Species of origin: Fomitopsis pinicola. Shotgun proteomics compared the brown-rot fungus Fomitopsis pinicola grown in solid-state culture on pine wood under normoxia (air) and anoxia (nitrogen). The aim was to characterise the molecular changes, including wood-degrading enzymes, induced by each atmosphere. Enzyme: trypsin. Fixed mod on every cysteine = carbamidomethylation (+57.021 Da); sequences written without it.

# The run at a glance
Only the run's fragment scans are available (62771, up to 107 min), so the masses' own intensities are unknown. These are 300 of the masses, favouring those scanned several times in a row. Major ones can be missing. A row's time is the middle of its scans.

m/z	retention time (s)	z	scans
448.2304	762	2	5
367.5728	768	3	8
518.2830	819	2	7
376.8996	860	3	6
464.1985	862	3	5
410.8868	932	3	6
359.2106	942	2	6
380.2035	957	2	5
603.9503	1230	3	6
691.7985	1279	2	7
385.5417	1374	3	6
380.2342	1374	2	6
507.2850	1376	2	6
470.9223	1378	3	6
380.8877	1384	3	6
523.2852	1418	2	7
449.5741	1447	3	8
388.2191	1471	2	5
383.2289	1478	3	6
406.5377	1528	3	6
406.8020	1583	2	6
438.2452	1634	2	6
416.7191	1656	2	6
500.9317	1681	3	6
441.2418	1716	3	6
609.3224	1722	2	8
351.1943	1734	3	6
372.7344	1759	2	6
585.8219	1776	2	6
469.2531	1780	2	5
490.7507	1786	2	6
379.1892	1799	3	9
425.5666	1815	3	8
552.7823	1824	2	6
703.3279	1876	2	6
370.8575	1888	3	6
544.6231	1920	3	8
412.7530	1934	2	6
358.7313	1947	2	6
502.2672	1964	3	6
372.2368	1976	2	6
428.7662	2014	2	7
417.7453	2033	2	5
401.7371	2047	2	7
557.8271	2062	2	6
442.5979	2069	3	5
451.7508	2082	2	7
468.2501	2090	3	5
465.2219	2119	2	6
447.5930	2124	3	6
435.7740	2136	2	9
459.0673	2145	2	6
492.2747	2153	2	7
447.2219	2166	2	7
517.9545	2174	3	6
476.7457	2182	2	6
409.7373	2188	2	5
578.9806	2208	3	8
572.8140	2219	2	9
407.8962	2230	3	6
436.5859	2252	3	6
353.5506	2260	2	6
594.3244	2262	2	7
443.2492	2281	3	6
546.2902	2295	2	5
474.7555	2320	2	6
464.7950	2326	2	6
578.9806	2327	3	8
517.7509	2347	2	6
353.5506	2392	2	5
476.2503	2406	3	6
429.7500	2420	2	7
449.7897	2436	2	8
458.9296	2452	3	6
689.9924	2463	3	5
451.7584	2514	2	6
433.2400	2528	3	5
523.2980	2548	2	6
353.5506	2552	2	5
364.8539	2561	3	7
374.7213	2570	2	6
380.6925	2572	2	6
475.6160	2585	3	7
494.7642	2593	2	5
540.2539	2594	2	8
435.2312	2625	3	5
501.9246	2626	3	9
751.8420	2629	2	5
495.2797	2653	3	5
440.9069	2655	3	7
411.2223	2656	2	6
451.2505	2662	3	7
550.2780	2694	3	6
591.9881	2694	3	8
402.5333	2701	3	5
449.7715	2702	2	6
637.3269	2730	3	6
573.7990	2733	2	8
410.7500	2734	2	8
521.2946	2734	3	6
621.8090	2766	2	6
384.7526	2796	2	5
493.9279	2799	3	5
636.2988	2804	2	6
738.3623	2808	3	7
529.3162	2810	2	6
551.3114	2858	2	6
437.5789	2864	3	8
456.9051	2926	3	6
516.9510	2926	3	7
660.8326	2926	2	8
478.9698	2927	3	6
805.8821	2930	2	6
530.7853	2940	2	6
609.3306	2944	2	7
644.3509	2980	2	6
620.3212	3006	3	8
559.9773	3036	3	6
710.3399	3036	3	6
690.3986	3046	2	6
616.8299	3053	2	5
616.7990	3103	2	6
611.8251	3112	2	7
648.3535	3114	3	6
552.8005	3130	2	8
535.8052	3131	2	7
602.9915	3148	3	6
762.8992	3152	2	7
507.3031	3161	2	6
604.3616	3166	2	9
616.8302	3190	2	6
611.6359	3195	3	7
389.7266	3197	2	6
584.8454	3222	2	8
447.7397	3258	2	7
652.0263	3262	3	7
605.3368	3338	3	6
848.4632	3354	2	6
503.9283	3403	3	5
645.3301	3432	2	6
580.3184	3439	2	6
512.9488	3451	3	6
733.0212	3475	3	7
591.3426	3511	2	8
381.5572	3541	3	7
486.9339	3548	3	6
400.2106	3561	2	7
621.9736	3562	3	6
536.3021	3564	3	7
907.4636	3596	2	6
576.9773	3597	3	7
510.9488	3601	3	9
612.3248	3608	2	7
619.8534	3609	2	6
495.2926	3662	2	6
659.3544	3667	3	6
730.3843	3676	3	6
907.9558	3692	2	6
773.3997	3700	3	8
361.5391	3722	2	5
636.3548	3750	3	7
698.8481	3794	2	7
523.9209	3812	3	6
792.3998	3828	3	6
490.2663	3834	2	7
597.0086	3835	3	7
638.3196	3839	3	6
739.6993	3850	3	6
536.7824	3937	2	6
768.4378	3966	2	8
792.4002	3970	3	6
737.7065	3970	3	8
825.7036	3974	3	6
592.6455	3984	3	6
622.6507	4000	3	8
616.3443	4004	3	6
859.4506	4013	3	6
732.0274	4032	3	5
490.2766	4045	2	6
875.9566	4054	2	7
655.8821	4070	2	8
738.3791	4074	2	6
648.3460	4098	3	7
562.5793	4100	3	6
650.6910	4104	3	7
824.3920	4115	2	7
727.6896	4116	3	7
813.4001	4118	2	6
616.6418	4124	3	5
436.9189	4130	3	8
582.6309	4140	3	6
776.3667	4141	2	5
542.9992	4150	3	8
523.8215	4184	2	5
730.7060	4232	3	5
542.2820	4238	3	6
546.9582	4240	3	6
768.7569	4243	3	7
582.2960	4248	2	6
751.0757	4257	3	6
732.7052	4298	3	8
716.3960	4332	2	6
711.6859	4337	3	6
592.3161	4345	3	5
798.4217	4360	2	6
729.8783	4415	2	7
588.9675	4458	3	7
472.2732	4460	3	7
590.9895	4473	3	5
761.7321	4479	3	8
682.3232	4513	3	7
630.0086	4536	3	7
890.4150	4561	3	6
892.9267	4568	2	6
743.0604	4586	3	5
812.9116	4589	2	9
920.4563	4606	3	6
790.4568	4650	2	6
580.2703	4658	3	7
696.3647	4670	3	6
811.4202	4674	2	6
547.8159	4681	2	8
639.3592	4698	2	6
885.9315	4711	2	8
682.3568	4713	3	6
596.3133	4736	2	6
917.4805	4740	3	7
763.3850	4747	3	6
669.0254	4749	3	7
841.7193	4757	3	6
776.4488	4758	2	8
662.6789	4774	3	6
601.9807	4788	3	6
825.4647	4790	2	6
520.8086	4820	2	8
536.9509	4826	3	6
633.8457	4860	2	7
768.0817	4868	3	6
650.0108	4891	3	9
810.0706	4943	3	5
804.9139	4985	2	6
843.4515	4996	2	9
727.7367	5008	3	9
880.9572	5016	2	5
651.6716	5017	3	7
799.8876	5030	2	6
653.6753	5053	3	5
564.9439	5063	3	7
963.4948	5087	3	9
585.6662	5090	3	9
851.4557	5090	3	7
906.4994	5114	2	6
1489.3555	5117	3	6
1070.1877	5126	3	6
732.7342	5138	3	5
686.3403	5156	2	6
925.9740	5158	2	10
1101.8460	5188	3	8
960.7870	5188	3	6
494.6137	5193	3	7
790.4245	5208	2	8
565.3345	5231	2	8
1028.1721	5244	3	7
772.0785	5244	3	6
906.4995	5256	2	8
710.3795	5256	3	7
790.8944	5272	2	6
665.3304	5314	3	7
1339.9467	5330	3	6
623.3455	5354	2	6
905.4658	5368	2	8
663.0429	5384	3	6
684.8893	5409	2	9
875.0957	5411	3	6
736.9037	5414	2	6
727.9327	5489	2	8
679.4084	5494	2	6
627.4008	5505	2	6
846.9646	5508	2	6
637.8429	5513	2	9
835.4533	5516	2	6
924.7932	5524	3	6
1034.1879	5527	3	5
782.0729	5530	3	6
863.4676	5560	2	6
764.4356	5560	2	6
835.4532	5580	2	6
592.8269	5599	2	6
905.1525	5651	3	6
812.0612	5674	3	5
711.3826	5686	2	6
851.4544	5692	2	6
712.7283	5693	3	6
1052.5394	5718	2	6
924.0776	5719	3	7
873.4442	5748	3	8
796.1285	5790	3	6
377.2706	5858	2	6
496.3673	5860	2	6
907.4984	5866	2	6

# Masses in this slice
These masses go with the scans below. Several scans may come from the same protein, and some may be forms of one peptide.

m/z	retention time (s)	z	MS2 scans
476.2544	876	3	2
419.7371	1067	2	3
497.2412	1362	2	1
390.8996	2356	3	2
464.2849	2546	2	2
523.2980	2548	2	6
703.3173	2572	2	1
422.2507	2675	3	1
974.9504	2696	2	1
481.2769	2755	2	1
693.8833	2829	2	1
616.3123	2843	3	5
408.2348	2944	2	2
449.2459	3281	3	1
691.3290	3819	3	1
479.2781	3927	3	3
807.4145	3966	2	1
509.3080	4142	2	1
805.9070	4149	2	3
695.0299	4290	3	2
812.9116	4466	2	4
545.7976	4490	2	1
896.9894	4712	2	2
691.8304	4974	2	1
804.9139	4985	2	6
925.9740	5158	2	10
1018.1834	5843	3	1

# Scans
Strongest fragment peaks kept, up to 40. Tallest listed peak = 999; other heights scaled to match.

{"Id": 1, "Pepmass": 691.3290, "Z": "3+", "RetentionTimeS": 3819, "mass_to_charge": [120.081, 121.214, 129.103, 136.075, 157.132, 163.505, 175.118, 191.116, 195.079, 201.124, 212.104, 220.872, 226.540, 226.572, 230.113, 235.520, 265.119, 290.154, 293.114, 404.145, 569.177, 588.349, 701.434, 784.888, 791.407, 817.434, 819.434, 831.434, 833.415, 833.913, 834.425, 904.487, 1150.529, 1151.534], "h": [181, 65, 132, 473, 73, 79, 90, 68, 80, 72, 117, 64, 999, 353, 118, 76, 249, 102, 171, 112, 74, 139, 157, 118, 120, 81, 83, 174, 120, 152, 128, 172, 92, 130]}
Annotation: {"y1+": 175.12, "y7+": 831.43, "y13++": 784.89, "y14++": 833.42, "b2+": 293.11, "a2+": 265.12, "F immonium": 120.08, "Y immonium": 136.08, "y14++ 13C": 833.91}
Leading candidate: YENPGFYEQILKDNEGR
Estimated confidence: good, 90%

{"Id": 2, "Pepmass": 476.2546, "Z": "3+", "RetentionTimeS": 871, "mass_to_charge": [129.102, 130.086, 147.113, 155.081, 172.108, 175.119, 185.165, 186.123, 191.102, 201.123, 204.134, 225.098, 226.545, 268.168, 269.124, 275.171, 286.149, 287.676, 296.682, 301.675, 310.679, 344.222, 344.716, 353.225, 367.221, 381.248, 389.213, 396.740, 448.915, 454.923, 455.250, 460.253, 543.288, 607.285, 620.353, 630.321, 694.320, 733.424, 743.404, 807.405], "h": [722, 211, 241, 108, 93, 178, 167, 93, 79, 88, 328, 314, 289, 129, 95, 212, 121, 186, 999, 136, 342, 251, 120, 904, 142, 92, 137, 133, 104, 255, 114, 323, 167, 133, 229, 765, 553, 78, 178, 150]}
Annotation: {"y1+": 147.11, "y2+": 204.13, "y3+": 275.17, "y4+": 389.21, "y5+": 460.25, "y6+": 607.29, "y7+": 694.32, "y8+": 807.41, "b2+": 225.10, "b6+": 620.35, "b6++": 310.68, "b7++": 367.22, "y1-H2O+": 129.10, "y1-NH3+": 130.09, "y2-H2O+": 186.12, "y6-CH4SO+": 543.29, "y7-CH4SO+": 630.32, "y8-CH4SO+": 743.40, "b6-H2O++": 301.68, "precursor-CH4SO+++": 454.92, "int. PGL": 268.17, "int. PGLL": 381.25}
Leading candidate: HSKPGLLSM(ox)ANAGK
Estimated confidence: firm, 99%

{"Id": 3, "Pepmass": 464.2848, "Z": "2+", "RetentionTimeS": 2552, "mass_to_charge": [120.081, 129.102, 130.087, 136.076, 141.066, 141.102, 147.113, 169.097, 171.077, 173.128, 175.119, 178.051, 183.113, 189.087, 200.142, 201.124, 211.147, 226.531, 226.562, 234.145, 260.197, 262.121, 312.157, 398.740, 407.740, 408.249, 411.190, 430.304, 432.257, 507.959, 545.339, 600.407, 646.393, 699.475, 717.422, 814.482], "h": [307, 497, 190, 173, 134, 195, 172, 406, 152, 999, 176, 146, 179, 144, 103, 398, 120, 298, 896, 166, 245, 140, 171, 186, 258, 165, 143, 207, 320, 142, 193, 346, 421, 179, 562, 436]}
Annotation: {"y1+": 175.12, "y4+": 432.26, "y5+": 545.34, "y6+": 646.39, "y7+": 717.42, "y8+": 814.48, "y8++": 407.74, "b2+": 211.15, "y8-H2O++": 398.74}
Leading candidate: IPATLGLSR
Estimated confidence: firm, 99%

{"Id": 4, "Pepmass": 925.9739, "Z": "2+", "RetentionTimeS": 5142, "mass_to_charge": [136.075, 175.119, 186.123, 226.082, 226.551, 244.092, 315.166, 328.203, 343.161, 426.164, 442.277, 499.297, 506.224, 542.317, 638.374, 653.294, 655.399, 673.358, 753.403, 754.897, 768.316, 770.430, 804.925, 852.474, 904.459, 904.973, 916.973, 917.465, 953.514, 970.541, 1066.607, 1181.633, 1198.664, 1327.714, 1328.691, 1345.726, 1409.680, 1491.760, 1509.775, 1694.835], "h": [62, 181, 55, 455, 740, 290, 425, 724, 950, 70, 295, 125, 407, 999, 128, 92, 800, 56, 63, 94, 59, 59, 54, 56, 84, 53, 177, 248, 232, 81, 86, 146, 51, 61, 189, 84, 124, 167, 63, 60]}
Annotation: {"y1+": 175.12, "y4+": 442.28, "y6+": 655.40, "y7+": 770.43, "y9+": 970.54, "y10++": 542.32, "y11+": 1198.66, "y12+": 1345.73, "y12++": 673.36, "y13++": 754.90, "b2+": 244.09, "b3+": 343.16, "b4+": 506.22, "b5+": 653.29, "b6+": 768.32, "b12+": 1409.68, "y3-NH3+": 328.20, "y6-NH3+": 638.37, "y7-NH3+": 753.40, "y8-NH3+": 852.47, "y9-NH3+": 953.51, "y10-NH3+": 1066.61, "y11-NH3+": 1181.63, "y12-H2O+": 1327.71, "y12-NH3+": 1328.69, "y13-NH3+": 1491.76, "b2-H2O+": 226.08, "a3+": 315.17, "precursor-H2O++": 916.97, "precursor-NH3++": 917.47, "int. YFD": 426.16, "Y immonium": 136.08}
Leading candidate: (ac)-SNVYFDITVDGRPLGR
Estimated confidence: firm, 99%

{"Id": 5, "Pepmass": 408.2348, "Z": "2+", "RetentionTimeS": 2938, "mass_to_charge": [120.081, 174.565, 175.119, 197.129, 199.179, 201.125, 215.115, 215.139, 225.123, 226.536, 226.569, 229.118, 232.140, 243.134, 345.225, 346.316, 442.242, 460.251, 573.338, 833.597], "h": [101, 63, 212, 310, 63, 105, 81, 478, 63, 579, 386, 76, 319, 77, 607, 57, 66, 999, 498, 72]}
Annotation: {"y1+": 175.12, "y2+": 232.14, "y3+": 345.23, "y4+": 460.25, "y5+": 573.34, "b2+": 243.13, "y2-NH3+": 215.12, "y4-H2O+": 442.24, "b2-H2O+": 225.12, "a2+": 215.14, "int. ID-CO": 201.13, "int. ID": 229.12}
Leading candidate: ELIDLGR
Estimated confidence: firm, 98%

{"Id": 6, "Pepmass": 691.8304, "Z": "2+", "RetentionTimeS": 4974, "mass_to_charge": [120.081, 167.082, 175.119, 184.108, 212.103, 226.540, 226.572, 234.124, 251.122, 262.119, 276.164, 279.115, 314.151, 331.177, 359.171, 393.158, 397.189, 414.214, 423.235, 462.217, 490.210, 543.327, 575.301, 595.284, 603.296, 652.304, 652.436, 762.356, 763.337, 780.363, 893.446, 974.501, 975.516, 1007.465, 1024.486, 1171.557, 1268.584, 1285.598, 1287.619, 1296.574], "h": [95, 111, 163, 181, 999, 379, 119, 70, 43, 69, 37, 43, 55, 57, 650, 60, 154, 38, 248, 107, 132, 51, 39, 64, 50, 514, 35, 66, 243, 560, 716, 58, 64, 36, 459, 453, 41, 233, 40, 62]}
Annotation: {"y1+": 175.12, "y2+": 276.16, "y3+": 423.24, "y5+": 595.28, "y6+": 652.30, "y7+": 780.36, "y8+": 893.45, "y9+": 1024.49, "y10+": 1171.56, "y11+": 1285.60, "b2+": 212.10, "b3+": 359.17, "b4+": 490.21, "b5+": 603.30, "y7-H2O+": 762.36, "y7-NH3+": 763.34, "y9-NH3+": 1007.47, "a2+": 184.11, "a3+": 331.18, "a4+": 462.22, "a5+": 575.30, "int. NF-CO": 234.12, "int. FM-CO": 251.12, "int. NF": 262.12, "int. FM": 279.12, "int. NFM": 393.16, "F immonium": 120.08}
Leading candidate: PNFMLQGGDFTR
Estimated confidence: firm, 99%

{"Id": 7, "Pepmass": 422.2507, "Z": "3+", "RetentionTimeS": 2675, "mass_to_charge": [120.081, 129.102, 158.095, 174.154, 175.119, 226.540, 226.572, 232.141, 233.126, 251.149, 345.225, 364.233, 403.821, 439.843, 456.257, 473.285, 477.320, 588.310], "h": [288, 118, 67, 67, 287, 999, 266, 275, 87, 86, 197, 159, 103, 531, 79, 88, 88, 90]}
Annotation: {"y1+": 175.12, "y2+": 232.14, "y3+": 345.23, "y4+": 473.29, "y5+": 588.31, "b3+": 364.23, "b4+": 477.32, "y1-NH3+": 158.10, "y4-NH3+": 456.26}
Leading candidate: LLHIVTDQIGR
Estimated confidence: firm, 99%

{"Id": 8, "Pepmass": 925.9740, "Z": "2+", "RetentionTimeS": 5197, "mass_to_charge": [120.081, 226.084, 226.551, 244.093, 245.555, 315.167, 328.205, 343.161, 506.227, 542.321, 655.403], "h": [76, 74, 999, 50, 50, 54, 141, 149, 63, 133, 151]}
The same precursor as scan 4. The peaks in common include that scan's b2+, b3+, b4+, y6+ and y10++.
Annotation: {"y6+": 655.40, "y10++": 542.32, "b2+": 244.09, "b3+": 343.16, "b4+": 506.23, "b2-H2O+": 226.08, "a3+": 315.17, "F immonium": 120.08}
Leading candidate: (ac)-SNVYFDITVDGRPLGR
Estimated confidence: good, 90%

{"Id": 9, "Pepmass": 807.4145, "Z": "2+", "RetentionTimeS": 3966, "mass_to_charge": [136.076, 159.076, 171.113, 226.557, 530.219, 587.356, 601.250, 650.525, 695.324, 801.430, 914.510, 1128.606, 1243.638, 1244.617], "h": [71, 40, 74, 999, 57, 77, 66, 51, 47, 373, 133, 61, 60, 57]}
Annotation: {"y7+": 801.43, "y8+": 914.51, "y10+": 1128.61, "y11+": 1243.64, "b2+": 171.11, "b6+": 601.25}
Leading candidate: VAAEDDVIPLSTPMR
Estimated confidence: good, 90%

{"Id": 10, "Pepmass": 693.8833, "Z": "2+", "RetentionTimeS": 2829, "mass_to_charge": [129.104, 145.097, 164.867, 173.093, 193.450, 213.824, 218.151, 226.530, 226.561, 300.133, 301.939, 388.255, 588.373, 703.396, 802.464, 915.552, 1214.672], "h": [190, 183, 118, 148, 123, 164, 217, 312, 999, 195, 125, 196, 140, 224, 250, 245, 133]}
Annotation: {"y2+": 218.15, "y4+": 388.26, "y6+": 588.37, "y7+": 703.40, "y8+": 802.46, "y9+": 915.55, "y12+": 1214.67, "b2+": 173.09, "y1-H2O+": 129.10, "a2+": 145.10}
Leading candidate: ATNGQLVDSIAVAK
Estimated confidence: firm, 99%

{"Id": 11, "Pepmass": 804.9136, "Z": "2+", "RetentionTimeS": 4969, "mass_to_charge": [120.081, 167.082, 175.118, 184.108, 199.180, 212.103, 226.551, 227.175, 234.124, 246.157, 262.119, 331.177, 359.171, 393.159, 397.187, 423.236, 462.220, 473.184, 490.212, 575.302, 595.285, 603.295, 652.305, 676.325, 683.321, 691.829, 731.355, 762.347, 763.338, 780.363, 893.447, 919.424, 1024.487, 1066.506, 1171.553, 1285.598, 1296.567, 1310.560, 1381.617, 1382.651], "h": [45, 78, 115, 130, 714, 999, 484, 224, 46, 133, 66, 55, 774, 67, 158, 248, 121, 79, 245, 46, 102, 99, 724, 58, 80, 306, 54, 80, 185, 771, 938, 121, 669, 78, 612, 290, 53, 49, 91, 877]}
Relative to scan 6, this peptide measures about 226.17 Da heavier. Recurring here: scan 6's y3+, y5+, y6+, y7+, y8+, y9+, y10+ and y11+.
Annotation: {"y1+": 175.12, "y3+": 423.24, "y5+": 595.29, "y6+": 652.31, "y7+": 780.36, "y8+": 893.45, "y9+": 1024.49, "y10+": 1171.55, "y11+": 1285.60, "y12+": 1382.65, "y12++": 691.83, "b2+": 227.18, "y7-H2O+": 762.35, "y7-NH3+": 763.34, "y12-NH3++": 683.32, "a2+": 199.18, "int. PN-CO": 184.11, "int. PN": 212.10, "int. NF-CO": 234.12, "int. NF": 262.12, "int. PNF": 359.17, "int. NFM": 393.16, "int. PNFM": 490.21, "int. PNFML": 603.30, "int. PNFMLQ": 731.36, "F immonium": 120.08}
Leading candidate: IIPNFMLQGGDFTR
Estimated confidence: firm, 99%

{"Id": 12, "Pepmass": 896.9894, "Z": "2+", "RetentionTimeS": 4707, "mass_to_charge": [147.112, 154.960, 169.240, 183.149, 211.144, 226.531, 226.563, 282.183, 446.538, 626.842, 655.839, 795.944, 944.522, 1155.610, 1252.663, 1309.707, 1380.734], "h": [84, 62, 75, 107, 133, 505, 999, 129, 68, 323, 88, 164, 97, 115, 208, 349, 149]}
Annotation: {"y9+": 944.52, "y11+": 1155.61, "y12+": 1252.66, "y12++": 626.84, "y13+": 1309.71, "y14+": 1380.73, "y16++": 795.94, "int. PLA": 282.18}
Leading candidate: TTPLAGPPNPNFLLGAGR
Estimated confidence: good, 90%

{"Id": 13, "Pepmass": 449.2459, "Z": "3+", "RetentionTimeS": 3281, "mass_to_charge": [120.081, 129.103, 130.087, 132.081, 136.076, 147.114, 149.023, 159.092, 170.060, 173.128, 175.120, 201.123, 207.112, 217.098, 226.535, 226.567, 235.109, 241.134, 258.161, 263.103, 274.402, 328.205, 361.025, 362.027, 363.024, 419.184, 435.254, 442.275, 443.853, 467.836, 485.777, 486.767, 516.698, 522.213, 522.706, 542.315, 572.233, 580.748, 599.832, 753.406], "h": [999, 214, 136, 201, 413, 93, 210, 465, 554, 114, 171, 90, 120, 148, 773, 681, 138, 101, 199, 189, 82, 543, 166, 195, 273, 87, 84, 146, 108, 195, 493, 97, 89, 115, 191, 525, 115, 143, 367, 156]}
Compared with scan 4, the neutral mass is about 505.22 Da lighter. Recurring here: scan 4's y1+, y4+ and y10++. Shifted by that mass: that scan's b6+ to 263.10 (b2+ here).
Annotation: {"y1+": 175.12, "y4+": 442.28, "y6++": 328.21, "y8++": 435.25, "y9++": 485.78, "y10++": 542.32, "y11++": 599.83, "b2+": 263.10, "y7-NH3+": 753.41, "a2+": 235.11, "F immonium": 120.08}
Leading candidate: FDITVDGRPLGR
Estimated confidence: firm, 99%

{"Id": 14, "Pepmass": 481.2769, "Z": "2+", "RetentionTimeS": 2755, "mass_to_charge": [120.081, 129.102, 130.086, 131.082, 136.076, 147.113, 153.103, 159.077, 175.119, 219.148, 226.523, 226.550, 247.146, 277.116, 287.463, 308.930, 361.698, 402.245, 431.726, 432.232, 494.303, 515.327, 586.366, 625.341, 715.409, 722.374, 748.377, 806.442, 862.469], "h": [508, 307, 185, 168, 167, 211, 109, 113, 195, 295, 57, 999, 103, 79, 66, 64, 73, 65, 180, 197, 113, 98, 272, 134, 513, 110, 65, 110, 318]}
Annotation: {"y1+": 175.12, "y3+": 402.25, "y4+": 515.33, "y5+": 586.37, "y6+": 715.41, "y7+": 862.47, "b2+": 247.15, "a2+": 219.15, "int. FE": 277.12, "F immonium": 120.08}
Leading candidate: VFEALVQR
Estimated confidence: firm, 99%

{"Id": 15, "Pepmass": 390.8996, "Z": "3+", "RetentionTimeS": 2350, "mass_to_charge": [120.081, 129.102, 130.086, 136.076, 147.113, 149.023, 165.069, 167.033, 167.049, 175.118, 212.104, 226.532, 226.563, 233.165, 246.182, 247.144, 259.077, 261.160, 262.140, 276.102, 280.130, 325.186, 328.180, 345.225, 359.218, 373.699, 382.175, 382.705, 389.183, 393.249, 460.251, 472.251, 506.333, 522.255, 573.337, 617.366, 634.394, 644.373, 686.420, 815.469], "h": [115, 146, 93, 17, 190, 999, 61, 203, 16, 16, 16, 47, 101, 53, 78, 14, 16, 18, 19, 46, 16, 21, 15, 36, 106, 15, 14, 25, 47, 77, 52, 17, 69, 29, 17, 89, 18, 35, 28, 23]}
Compared with scan 5, this peptide measures about 355.22 Da heavier. The peaks in common include scan 5's y1+, y3+, y4+ and y5+.
Annotation: {"y1+": 175.12, "y3+": 345.23, "y4+": 460.25, "y5+": 573.34, "y6+": 686.42, "y7+": 815.47}
Leading candidate: INKELIDLGR
Estimated confidence: good, 90%

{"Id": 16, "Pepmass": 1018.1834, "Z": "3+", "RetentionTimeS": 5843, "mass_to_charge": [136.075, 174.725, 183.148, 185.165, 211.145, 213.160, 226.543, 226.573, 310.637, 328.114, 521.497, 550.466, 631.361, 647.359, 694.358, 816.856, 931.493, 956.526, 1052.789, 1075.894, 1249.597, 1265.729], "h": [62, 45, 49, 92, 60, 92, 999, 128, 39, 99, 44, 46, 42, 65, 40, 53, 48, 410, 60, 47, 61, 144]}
Annotation: {"y5+": 631.36, "y8+": 956.53, "y11+": 1265.73, "b2+": 213.16, "b11+": 1249.60, "a2+": 185.17, "int. PDD": 328.11, "Y immonium": 136.08}
Leading candidate: VLLSICSM(ox)LTDPNPDDPLVPDIAHLYK
Estimated confidence: tentative, 60%

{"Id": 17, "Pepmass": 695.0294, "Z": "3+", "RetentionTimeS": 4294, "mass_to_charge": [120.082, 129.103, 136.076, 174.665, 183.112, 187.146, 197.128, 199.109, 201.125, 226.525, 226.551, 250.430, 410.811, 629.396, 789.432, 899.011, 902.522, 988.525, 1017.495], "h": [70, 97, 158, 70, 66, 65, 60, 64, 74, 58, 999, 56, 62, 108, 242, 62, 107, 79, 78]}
Annotation: {"y5+": 629.40, "y6+": 789.43, "y7+": 902.52, "Y immonium": 136.08}
Leading candidate: IYHPNINANGSICLDILR
Estimated confidence: tentative, 60%

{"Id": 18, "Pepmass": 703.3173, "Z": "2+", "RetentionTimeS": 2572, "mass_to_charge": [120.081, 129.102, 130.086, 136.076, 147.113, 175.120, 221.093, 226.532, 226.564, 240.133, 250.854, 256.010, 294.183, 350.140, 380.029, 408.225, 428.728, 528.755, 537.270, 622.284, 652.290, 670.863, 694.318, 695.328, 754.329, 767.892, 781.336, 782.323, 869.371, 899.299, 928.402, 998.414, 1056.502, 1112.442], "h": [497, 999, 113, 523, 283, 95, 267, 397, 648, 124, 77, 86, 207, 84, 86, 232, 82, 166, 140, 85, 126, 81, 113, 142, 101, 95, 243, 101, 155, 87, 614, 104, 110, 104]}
Annotation: {"y1+": 147.11, "y2+": 294.18, "y3+": 408.23, "y4+": 537.27, "y5+": 652.29, "y6+": 781.34, "y7+": 928.40, "y8+": 1056.50, "y8++": 528.76, "b2+": 221.09, "b3+": 350.14, "b7+": 869.37, "b8+": 998.41, "b9+": 1112.44, "y1-H2O+": 129.10, "y1-NH3+": 130.09, "precursor-H2O++": 694.32, "F immonium": 120.08, "Y immonium": 136.08}
Leading candidate: YGEKFEDENFK
Estimated confidence: firm, 99%

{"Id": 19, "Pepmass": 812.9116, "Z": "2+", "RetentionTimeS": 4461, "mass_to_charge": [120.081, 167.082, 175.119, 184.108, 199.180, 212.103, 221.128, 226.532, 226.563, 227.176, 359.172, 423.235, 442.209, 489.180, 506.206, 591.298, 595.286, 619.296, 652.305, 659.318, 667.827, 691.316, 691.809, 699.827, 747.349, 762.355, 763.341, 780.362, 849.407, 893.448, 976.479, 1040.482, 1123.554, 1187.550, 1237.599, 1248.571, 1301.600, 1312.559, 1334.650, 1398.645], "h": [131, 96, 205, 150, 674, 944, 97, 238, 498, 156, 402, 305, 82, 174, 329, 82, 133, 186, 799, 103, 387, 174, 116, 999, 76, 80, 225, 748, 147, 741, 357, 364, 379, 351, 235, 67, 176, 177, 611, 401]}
Compared with scan 11, this peptide measures about 16.00 Da heavier. The peaks in common include scan 11's b2+, y1+, y3+, y5+, y6+, y7+ and y8+. Moved by the same mass, divided by the ion's charge: that scan's y9+ to 1040.48, y10+ to 1187.55, y11+ to 1301.60, y12+ to 1398.65, y12++ to 699.83.
Annotation: {"y1+": 175.12, "y3+": 423.24, "y5+": 595.29, "y6+": 652.31, "y7+": 780.36, "y8+": 893.45, "y9+": 1040.48, "y10+": 1187.55, "y11+": 1301.60, "y12+": 1398.65, "y12++": 699.83, "b2+": 227.18, "y7-H2O+": 762.36, "y7-NH3+": 763.34, "y9-CH4SO+": 976.48, "y10-CH4SO+": 1123.55, "y11-CH4SO+": 1237.60, "y12-CH4SO+": 1334.65, "y12-CH4SO++": 667.83, "y12-NH3++": 691.32, "a2+": 199.18, "int. PN-CO": 184.11, "int. PN": 212.10, "int. PNF": 359.17, "int. PNFM(ox)": 506.21, "int. PNFM(ox)LQ": 747.35, "F immonium": 120.08}
Leading candidate: IIPNFM(ox)LQGGDFTR
Estimated confidence: firm, 99%

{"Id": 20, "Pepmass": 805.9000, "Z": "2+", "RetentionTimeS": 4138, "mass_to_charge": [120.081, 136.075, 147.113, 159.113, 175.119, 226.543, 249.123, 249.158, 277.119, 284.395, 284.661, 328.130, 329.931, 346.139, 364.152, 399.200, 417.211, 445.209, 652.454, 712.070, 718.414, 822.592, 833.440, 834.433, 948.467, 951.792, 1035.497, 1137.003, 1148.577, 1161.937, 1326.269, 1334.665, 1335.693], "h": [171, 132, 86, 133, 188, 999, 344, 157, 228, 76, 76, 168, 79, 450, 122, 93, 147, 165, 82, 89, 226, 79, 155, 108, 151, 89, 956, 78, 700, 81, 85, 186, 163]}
Annotation: {"y1+": 175.12, "y6+": 718.41, "y7+": 833.44, "y8+": 948.47, "y9+": 1035.50, "y10+": 1148.58, "b2+": 277.12, "b3+": 364.15, "b3-H2O+": 346.14, "b4-H2O+": 445.21, "a2+": 249.12, "F immonium": 120.08}
Leading candidate: EFSVISDDTIVTER
Estimated confidence: firm, 99%

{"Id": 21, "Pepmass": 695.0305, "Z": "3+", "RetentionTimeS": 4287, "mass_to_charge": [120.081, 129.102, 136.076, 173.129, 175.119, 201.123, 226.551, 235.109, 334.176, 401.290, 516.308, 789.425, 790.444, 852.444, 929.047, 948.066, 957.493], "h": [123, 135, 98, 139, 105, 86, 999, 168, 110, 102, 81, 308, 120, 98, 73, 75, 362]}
Annotation: {"y1+": 175.12, "y3+": 401.29, "y4+": 516.31, "y6+": 789.43, "b7+": 852.44, "Y immonium": 136.08}
Leading candidate: IYHPNINANGSICLDILR
Estimated confidence: good, 90%

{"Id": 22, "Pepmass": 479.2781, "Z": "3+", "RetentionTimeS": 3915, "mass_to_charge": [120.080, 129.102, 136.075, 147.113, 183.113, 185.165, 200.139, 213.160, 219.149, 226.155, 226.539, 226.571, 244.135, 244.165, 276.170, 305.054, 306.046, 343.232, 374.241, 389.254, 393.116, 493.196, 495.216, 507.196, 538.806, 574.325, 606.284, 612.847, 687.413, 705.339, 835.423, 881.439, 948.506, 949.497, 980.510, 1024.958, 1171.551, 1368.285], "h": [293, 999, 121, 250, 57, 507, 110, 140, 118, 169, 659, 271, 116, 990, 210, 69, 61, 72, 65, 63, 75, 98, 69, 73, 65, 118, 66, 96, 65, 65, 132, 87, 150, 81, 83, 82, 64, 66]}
Annotation: {"y1+": 147.11, "y2+": 244.17, "y3+": 343.23, "y7+": 835.42, "y8+": 948.51, "y9++": 538.81, "b2+": 213.16, "y1-H2O+": 129.10, "y2-H2O+": 226.16, "a2+": 185.17, "int. FKL": 389.25, "int. YDDV": 493.20, "F immonium": 120.08, "Y immonium": 136.08}
Leading candidate: IVFKLYDDVVPK
Estimated confidence: firm, 99%

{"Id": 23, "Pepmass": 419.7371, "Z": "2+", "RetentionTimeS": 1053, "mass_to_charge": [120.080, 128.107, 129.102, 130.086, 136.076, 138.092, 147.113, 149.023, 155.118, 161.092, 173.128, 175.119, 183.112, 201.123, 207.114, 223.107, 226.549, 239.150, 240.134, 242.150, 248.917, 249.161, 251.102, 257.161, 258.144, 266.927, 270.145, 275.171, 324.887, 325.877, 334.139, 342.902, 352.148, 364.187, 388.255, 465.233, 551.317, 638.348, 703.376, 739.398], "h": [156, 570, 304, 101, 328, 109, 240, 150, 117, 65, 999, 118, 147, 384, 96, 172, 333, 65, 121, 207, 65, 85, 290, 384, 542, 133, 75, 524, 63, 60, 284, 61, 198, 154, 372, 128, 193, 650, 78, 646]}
Annotation: {"y1+": 147.11, "y5+": 638.35, "y6+": 739.40, "b2+": 201.12, "b3+": 364.19, "y1-H2O+": 129.10, "y1-NH3+": 130.09, "b2-H2O+": 183.11, "a2+": 173.13, "Y immonium": 136.08}
Leading candidate: VTYNTLK
Estimated confidence: tentative, 45%

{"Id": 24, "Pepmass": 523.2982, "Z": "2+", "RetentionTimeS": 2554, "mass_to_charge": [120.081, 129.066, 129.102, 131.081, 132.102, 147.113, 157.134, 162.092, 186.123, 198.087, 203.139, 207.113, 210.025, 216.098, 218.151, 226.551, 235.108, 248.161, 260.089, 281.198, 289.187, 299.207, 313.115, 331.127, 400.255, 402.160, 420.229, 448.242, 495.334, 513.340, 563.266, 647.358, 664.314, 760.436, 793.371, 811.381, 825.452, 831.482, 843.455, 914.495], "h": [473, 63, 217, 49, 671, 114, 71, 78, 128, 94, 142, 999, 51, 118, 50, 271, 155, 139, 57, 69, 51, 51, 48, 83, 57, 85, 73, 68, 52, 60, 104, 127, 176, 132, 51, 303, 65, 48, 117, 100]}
Annotation: {"y1+": 132.10, "y2+": 203.14, "b2+": 186.12, "b3+": 299.21, "b4+": 400.26, "b5+": 513.34, "b9+": 843.46, "b10+": 914.50, "b3-H2O+": 281.20, "b5-H2O+": 495.33, "b9-H2O+": 825.45, "int. DSG": 260.09, "int. ADSG": 331.13}
Leading candidate: GKITIADSGAI
Estimated confidence: firm, 99%
Likely interfering peptide: AGSALNLMAAK/2 at m/z 523.79, with b2+ 129.07, y1+ 147.11, b3+ 216.10, y2+ 218.15, y3+ 289.19, y4+ 420.23, y6+ 647.36, y7+ 760.44

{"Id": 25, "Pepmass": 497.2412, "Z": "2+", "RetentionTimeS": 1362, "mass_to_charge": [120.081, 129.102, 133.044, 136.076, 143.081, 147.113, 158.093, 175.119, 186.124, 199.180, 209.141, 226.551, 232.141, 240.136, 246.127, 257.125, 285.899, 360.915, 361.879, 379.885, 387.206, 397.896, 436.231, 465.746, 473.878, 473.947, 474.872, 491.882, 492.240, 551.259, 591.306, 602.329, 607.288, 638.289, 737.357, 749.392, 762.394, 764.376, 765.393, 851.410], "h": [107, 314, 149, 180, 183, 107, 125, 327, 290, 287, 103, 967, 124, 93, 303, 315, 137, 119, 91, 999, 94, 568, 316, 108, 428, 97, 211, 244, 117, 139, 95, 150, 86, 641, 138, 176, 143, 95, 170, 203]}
Annotation: {"y1+": 175.12, "y2+": 232.14, "y4+": 436.23, "y5+": 551.26, "y6+": 638.29, "y7+": 737.36, "y8+": 851.41, "b2+": 143.08, "b3+": 257.13, "y1-NH3+": 158.09, "F immonium": 120.08}
Leading candidate: AANVSDFGGR
Estimated confidence: firm, 99%

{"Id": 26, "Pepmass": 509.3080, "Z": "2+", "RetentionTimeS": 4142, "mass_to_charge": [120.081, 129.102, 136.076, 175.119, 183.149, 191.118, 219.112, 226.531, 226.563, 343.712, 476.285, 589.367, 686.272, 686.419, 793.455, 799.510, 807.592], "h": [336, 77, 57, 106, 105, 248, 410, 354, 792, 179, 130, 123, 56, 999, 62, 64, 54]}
Annotation: {"y1+": 175.12, "y4+": 476.29, "y5+": 589.37, "y6+": 686.42, "y6++": 343.71, "y7+": 799.51, "b2+": 219.11, "a2+": 191.12, "F immonium": 120.08}
Leading candidate: FAIPLSTIR
Estimated confidence: firm, 99%

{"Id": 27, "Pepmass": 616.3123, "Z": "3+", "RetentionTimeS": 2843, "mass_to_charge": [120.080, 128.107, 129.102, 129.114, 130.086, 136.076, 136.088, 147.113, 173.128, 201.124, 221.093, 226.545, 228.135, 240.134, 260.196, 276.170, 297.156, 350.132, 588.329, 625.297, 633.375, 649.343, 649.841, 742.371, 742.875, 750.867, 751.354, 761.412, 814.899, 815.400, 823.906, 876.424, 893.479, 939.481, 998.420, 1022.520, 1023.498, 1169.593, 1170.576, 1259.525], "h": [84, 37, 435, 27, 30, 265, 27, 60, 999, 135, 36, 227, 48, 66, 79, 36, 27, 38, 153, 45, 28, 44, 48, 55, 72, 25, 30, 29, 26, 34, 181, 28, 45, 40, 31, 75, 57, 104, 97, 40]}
Annotation: {"y1+": 147.11, "y2+": 260.20, "y7+": 893.48, "y8+": 1022.52, "y9+": 1169.59, "y10++": 649.34, "y12++": 742.37, "y13++": 823.91, "b2+": 201.12, "y1-H2O+": 129.10, "y1-NH3+": 130.09, "y6-NH3+": 761.41, "y13-H2O++": 814.90, "y13-NH3++": 815.40, "a2+": 173.13, "int. YG": 221.09, "int. KF": 276.17, "int. YGE": 350.13, "F immonium": 120.08, "Y immonium": 136.08, "y10++ 13C": 649.84, "y12++ 13C": 742.88}
Leading candidate: SIYGEKFEDENFKLK
Estimated confidence: firm, 99%

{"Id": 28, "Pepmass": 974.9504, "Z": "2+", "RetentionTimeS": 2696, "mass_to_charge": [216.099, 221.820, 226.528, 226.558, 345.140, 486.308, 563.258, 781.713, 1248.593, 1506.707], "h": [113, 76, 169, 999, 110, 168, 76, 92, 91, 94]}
Annotation: {"y4+": 486.31, "b2+": 216.10, "b3+": 345.14}
Leading candidate: NTEVEECADTTNVPTIR
Estimated confidence: tentative, 60%

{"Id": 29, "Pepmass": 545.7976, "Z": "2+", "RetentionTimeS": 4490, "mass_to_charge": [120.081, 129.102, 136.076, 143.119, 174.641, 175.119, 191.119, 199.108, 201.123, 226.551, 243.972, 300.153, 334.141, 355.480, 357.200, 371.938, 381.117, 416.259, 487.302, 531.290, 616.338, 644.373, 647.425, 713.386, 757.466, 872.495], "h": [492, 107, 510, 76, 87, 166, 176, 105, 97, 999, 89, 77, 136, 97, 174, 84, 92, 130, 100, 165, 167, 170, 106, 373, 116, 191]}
Annotation: {"y1+": 175.12, "y4+": 416.26, "y5+": 531.29, "y6+": 644.37, "y7+": 757.47, "y8+": 872.50, "b3+": 334.14, "a2+": 191.12, "F immonium": 120.08}
Leading candidate: FADILDAVAR
Estimated confidence: firm, 99%

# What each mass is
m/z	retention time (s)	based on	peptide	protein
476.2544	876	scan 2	HSKPGLLSM(ox)ANAGK	Peptidyl-prolyl cis-trans isomerase (S8DTA1)
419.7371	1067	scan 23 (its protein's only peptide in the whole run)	VTYNTLK (only a guess)	DUF6533 domain-containing protein (A0A165PS58), if the peptide is right (rests on one peptide)
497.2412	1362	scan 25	AANVSDFGGR	Replication protein A subunit (S8E2K2)
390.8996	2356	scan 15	INKELIDLGR	E2 ubiquitin-conjugating enzyme (A0A165Q974)
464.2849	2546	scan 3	IPATLGLSR	Cytochrome P450 (S8DRB5)
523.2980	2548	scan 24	GKITIADSGAI	Peptidyl-prolyl cis-trans isomerase (S8DTA1)
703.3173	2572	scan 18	YGEKFEDENFK	Peptidyl-prolyl cis-trans isomerase (S8DTA1)
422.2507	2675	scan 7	LLHIVTDQIGR	Rab-GAP TBC domain-containing protein (S8FRZ0)
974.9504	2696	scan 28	NTEVEECADTTNVPTIR (uncertain)	Replication protein A subunit (S8E2K2), if the peptide is right
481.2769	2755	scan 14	VFEALVQR	Rab-GAP TBC domain-containing protein (S8FRZ0)
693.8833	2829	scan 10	ATNGQLVDSIAVAK	Cytochrome P450 (S8DRB5)
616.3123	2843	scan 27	SIYGEKFEDENFKLK	Peptidyl-prolyl cis-trans isomerase (S8DTA1)
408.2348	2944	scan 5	ELIDLGR	E2 ubiquitin-conjugating enzyme (A0A165Q974)
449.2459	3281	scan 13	FDITVDGRPLGR	Peptidyl-prolyl cis-trans isomerase (S8DTA1)
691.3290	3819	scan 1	YENPGFYEQILKDNEGR	Rab-GAP TBC domain-containing protein (S8FRZ0)
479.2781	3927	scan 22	IVFKLYDDVVPK	Peptidyl-prolyl cis-trans isomerase (S8DTA1)
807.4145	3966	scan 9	VAAEDDVIPLSTPMR	Cytochrome P450 (S8DRB5)
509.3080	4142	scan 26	FAIPLSTIR	Rab-GAP TBC domain-containing protein (S8FRZ0)
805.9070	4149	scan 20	EFSVISDDTIVTER	Rab-GAP TBC domain-containing protein (S8FRZ0)
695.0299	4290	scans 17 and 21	IYHPNINANGSICLDILR	E2 ubiquitin-conjugating enzyme (A0A165Q974)
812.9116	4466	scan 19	IIPNFM(ox)LQGGDFTR	Peptidyl-prolyl cis-trans isomerase (S8DTA1)
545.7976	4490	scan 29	FADILDAVAR	Uncharacterized protein (S8E396)
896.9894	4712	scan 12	TTPLAGPPNPNFLLGAGR	Cytochrome P450 (S8DRB5)
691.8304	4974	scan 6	PNFMLQGGDFTR	Peptidyl-prolyl cis-trans isomerase (S8DTA1)
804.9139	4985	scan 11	IIPNFMLQGGDFTR	Peptidyl-prolyl cis-trans isomerase (S8DTA1)
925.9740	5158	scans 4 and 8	(ac)-SNVYFDITVDGRPLGR	Peptidyl-prolyl cis-trans isomerase (S8DTA1)
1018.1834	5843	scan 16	VLLSICSM(ox)LTDPNPDDPLVPDIAHLYK (uncertain)	E2 ubiquitin-conjugating enzyme (A0A165Q974), if the peptide is right

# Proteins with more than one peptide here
- Scans 1, 7, 14, 20 and 26: 5 peptides of Rab-GAP TBC domain-containing protein (FOMPIDRAFT_1023536, S8FRZ0, Fomitopsis schrenkii). These scans cover residues 79-87, 257-273, 369-376, 492-505 and 797-807 of its 965 residues.
- Scans 2, 4, 6, 8, 11, 13, 18, 19, 22, 24 and 27: 9 peptides of Peptidyl-prolyl cis-trans isomerase (FOMPIDRAFT_1025379, S8DTA1, Fomitopsis schrenkii). These scans cover residues 2-29, 54-67, 75-103 and 152-162 of its 162 residues.
- Scans 3, 9, 10 and 12: 4 peptides of Cytochrome P450 (FOMPIDRAFT_87477, S8DRB5, Fomitopsis schrenkii). These scans cover residues 35-52, 77-85 and 385-413 of its 533 residues.
- Scans 5, 15 and 21: 3 peptides of E2 ubiquitin-conjugating enzyme (DAEQUDRAFT_727066, A0A165Q974, Daedalea quercina). These scans cover residues 6-15 and 73-90 of its 147 residues. Scans 16 and 17 may belong here too.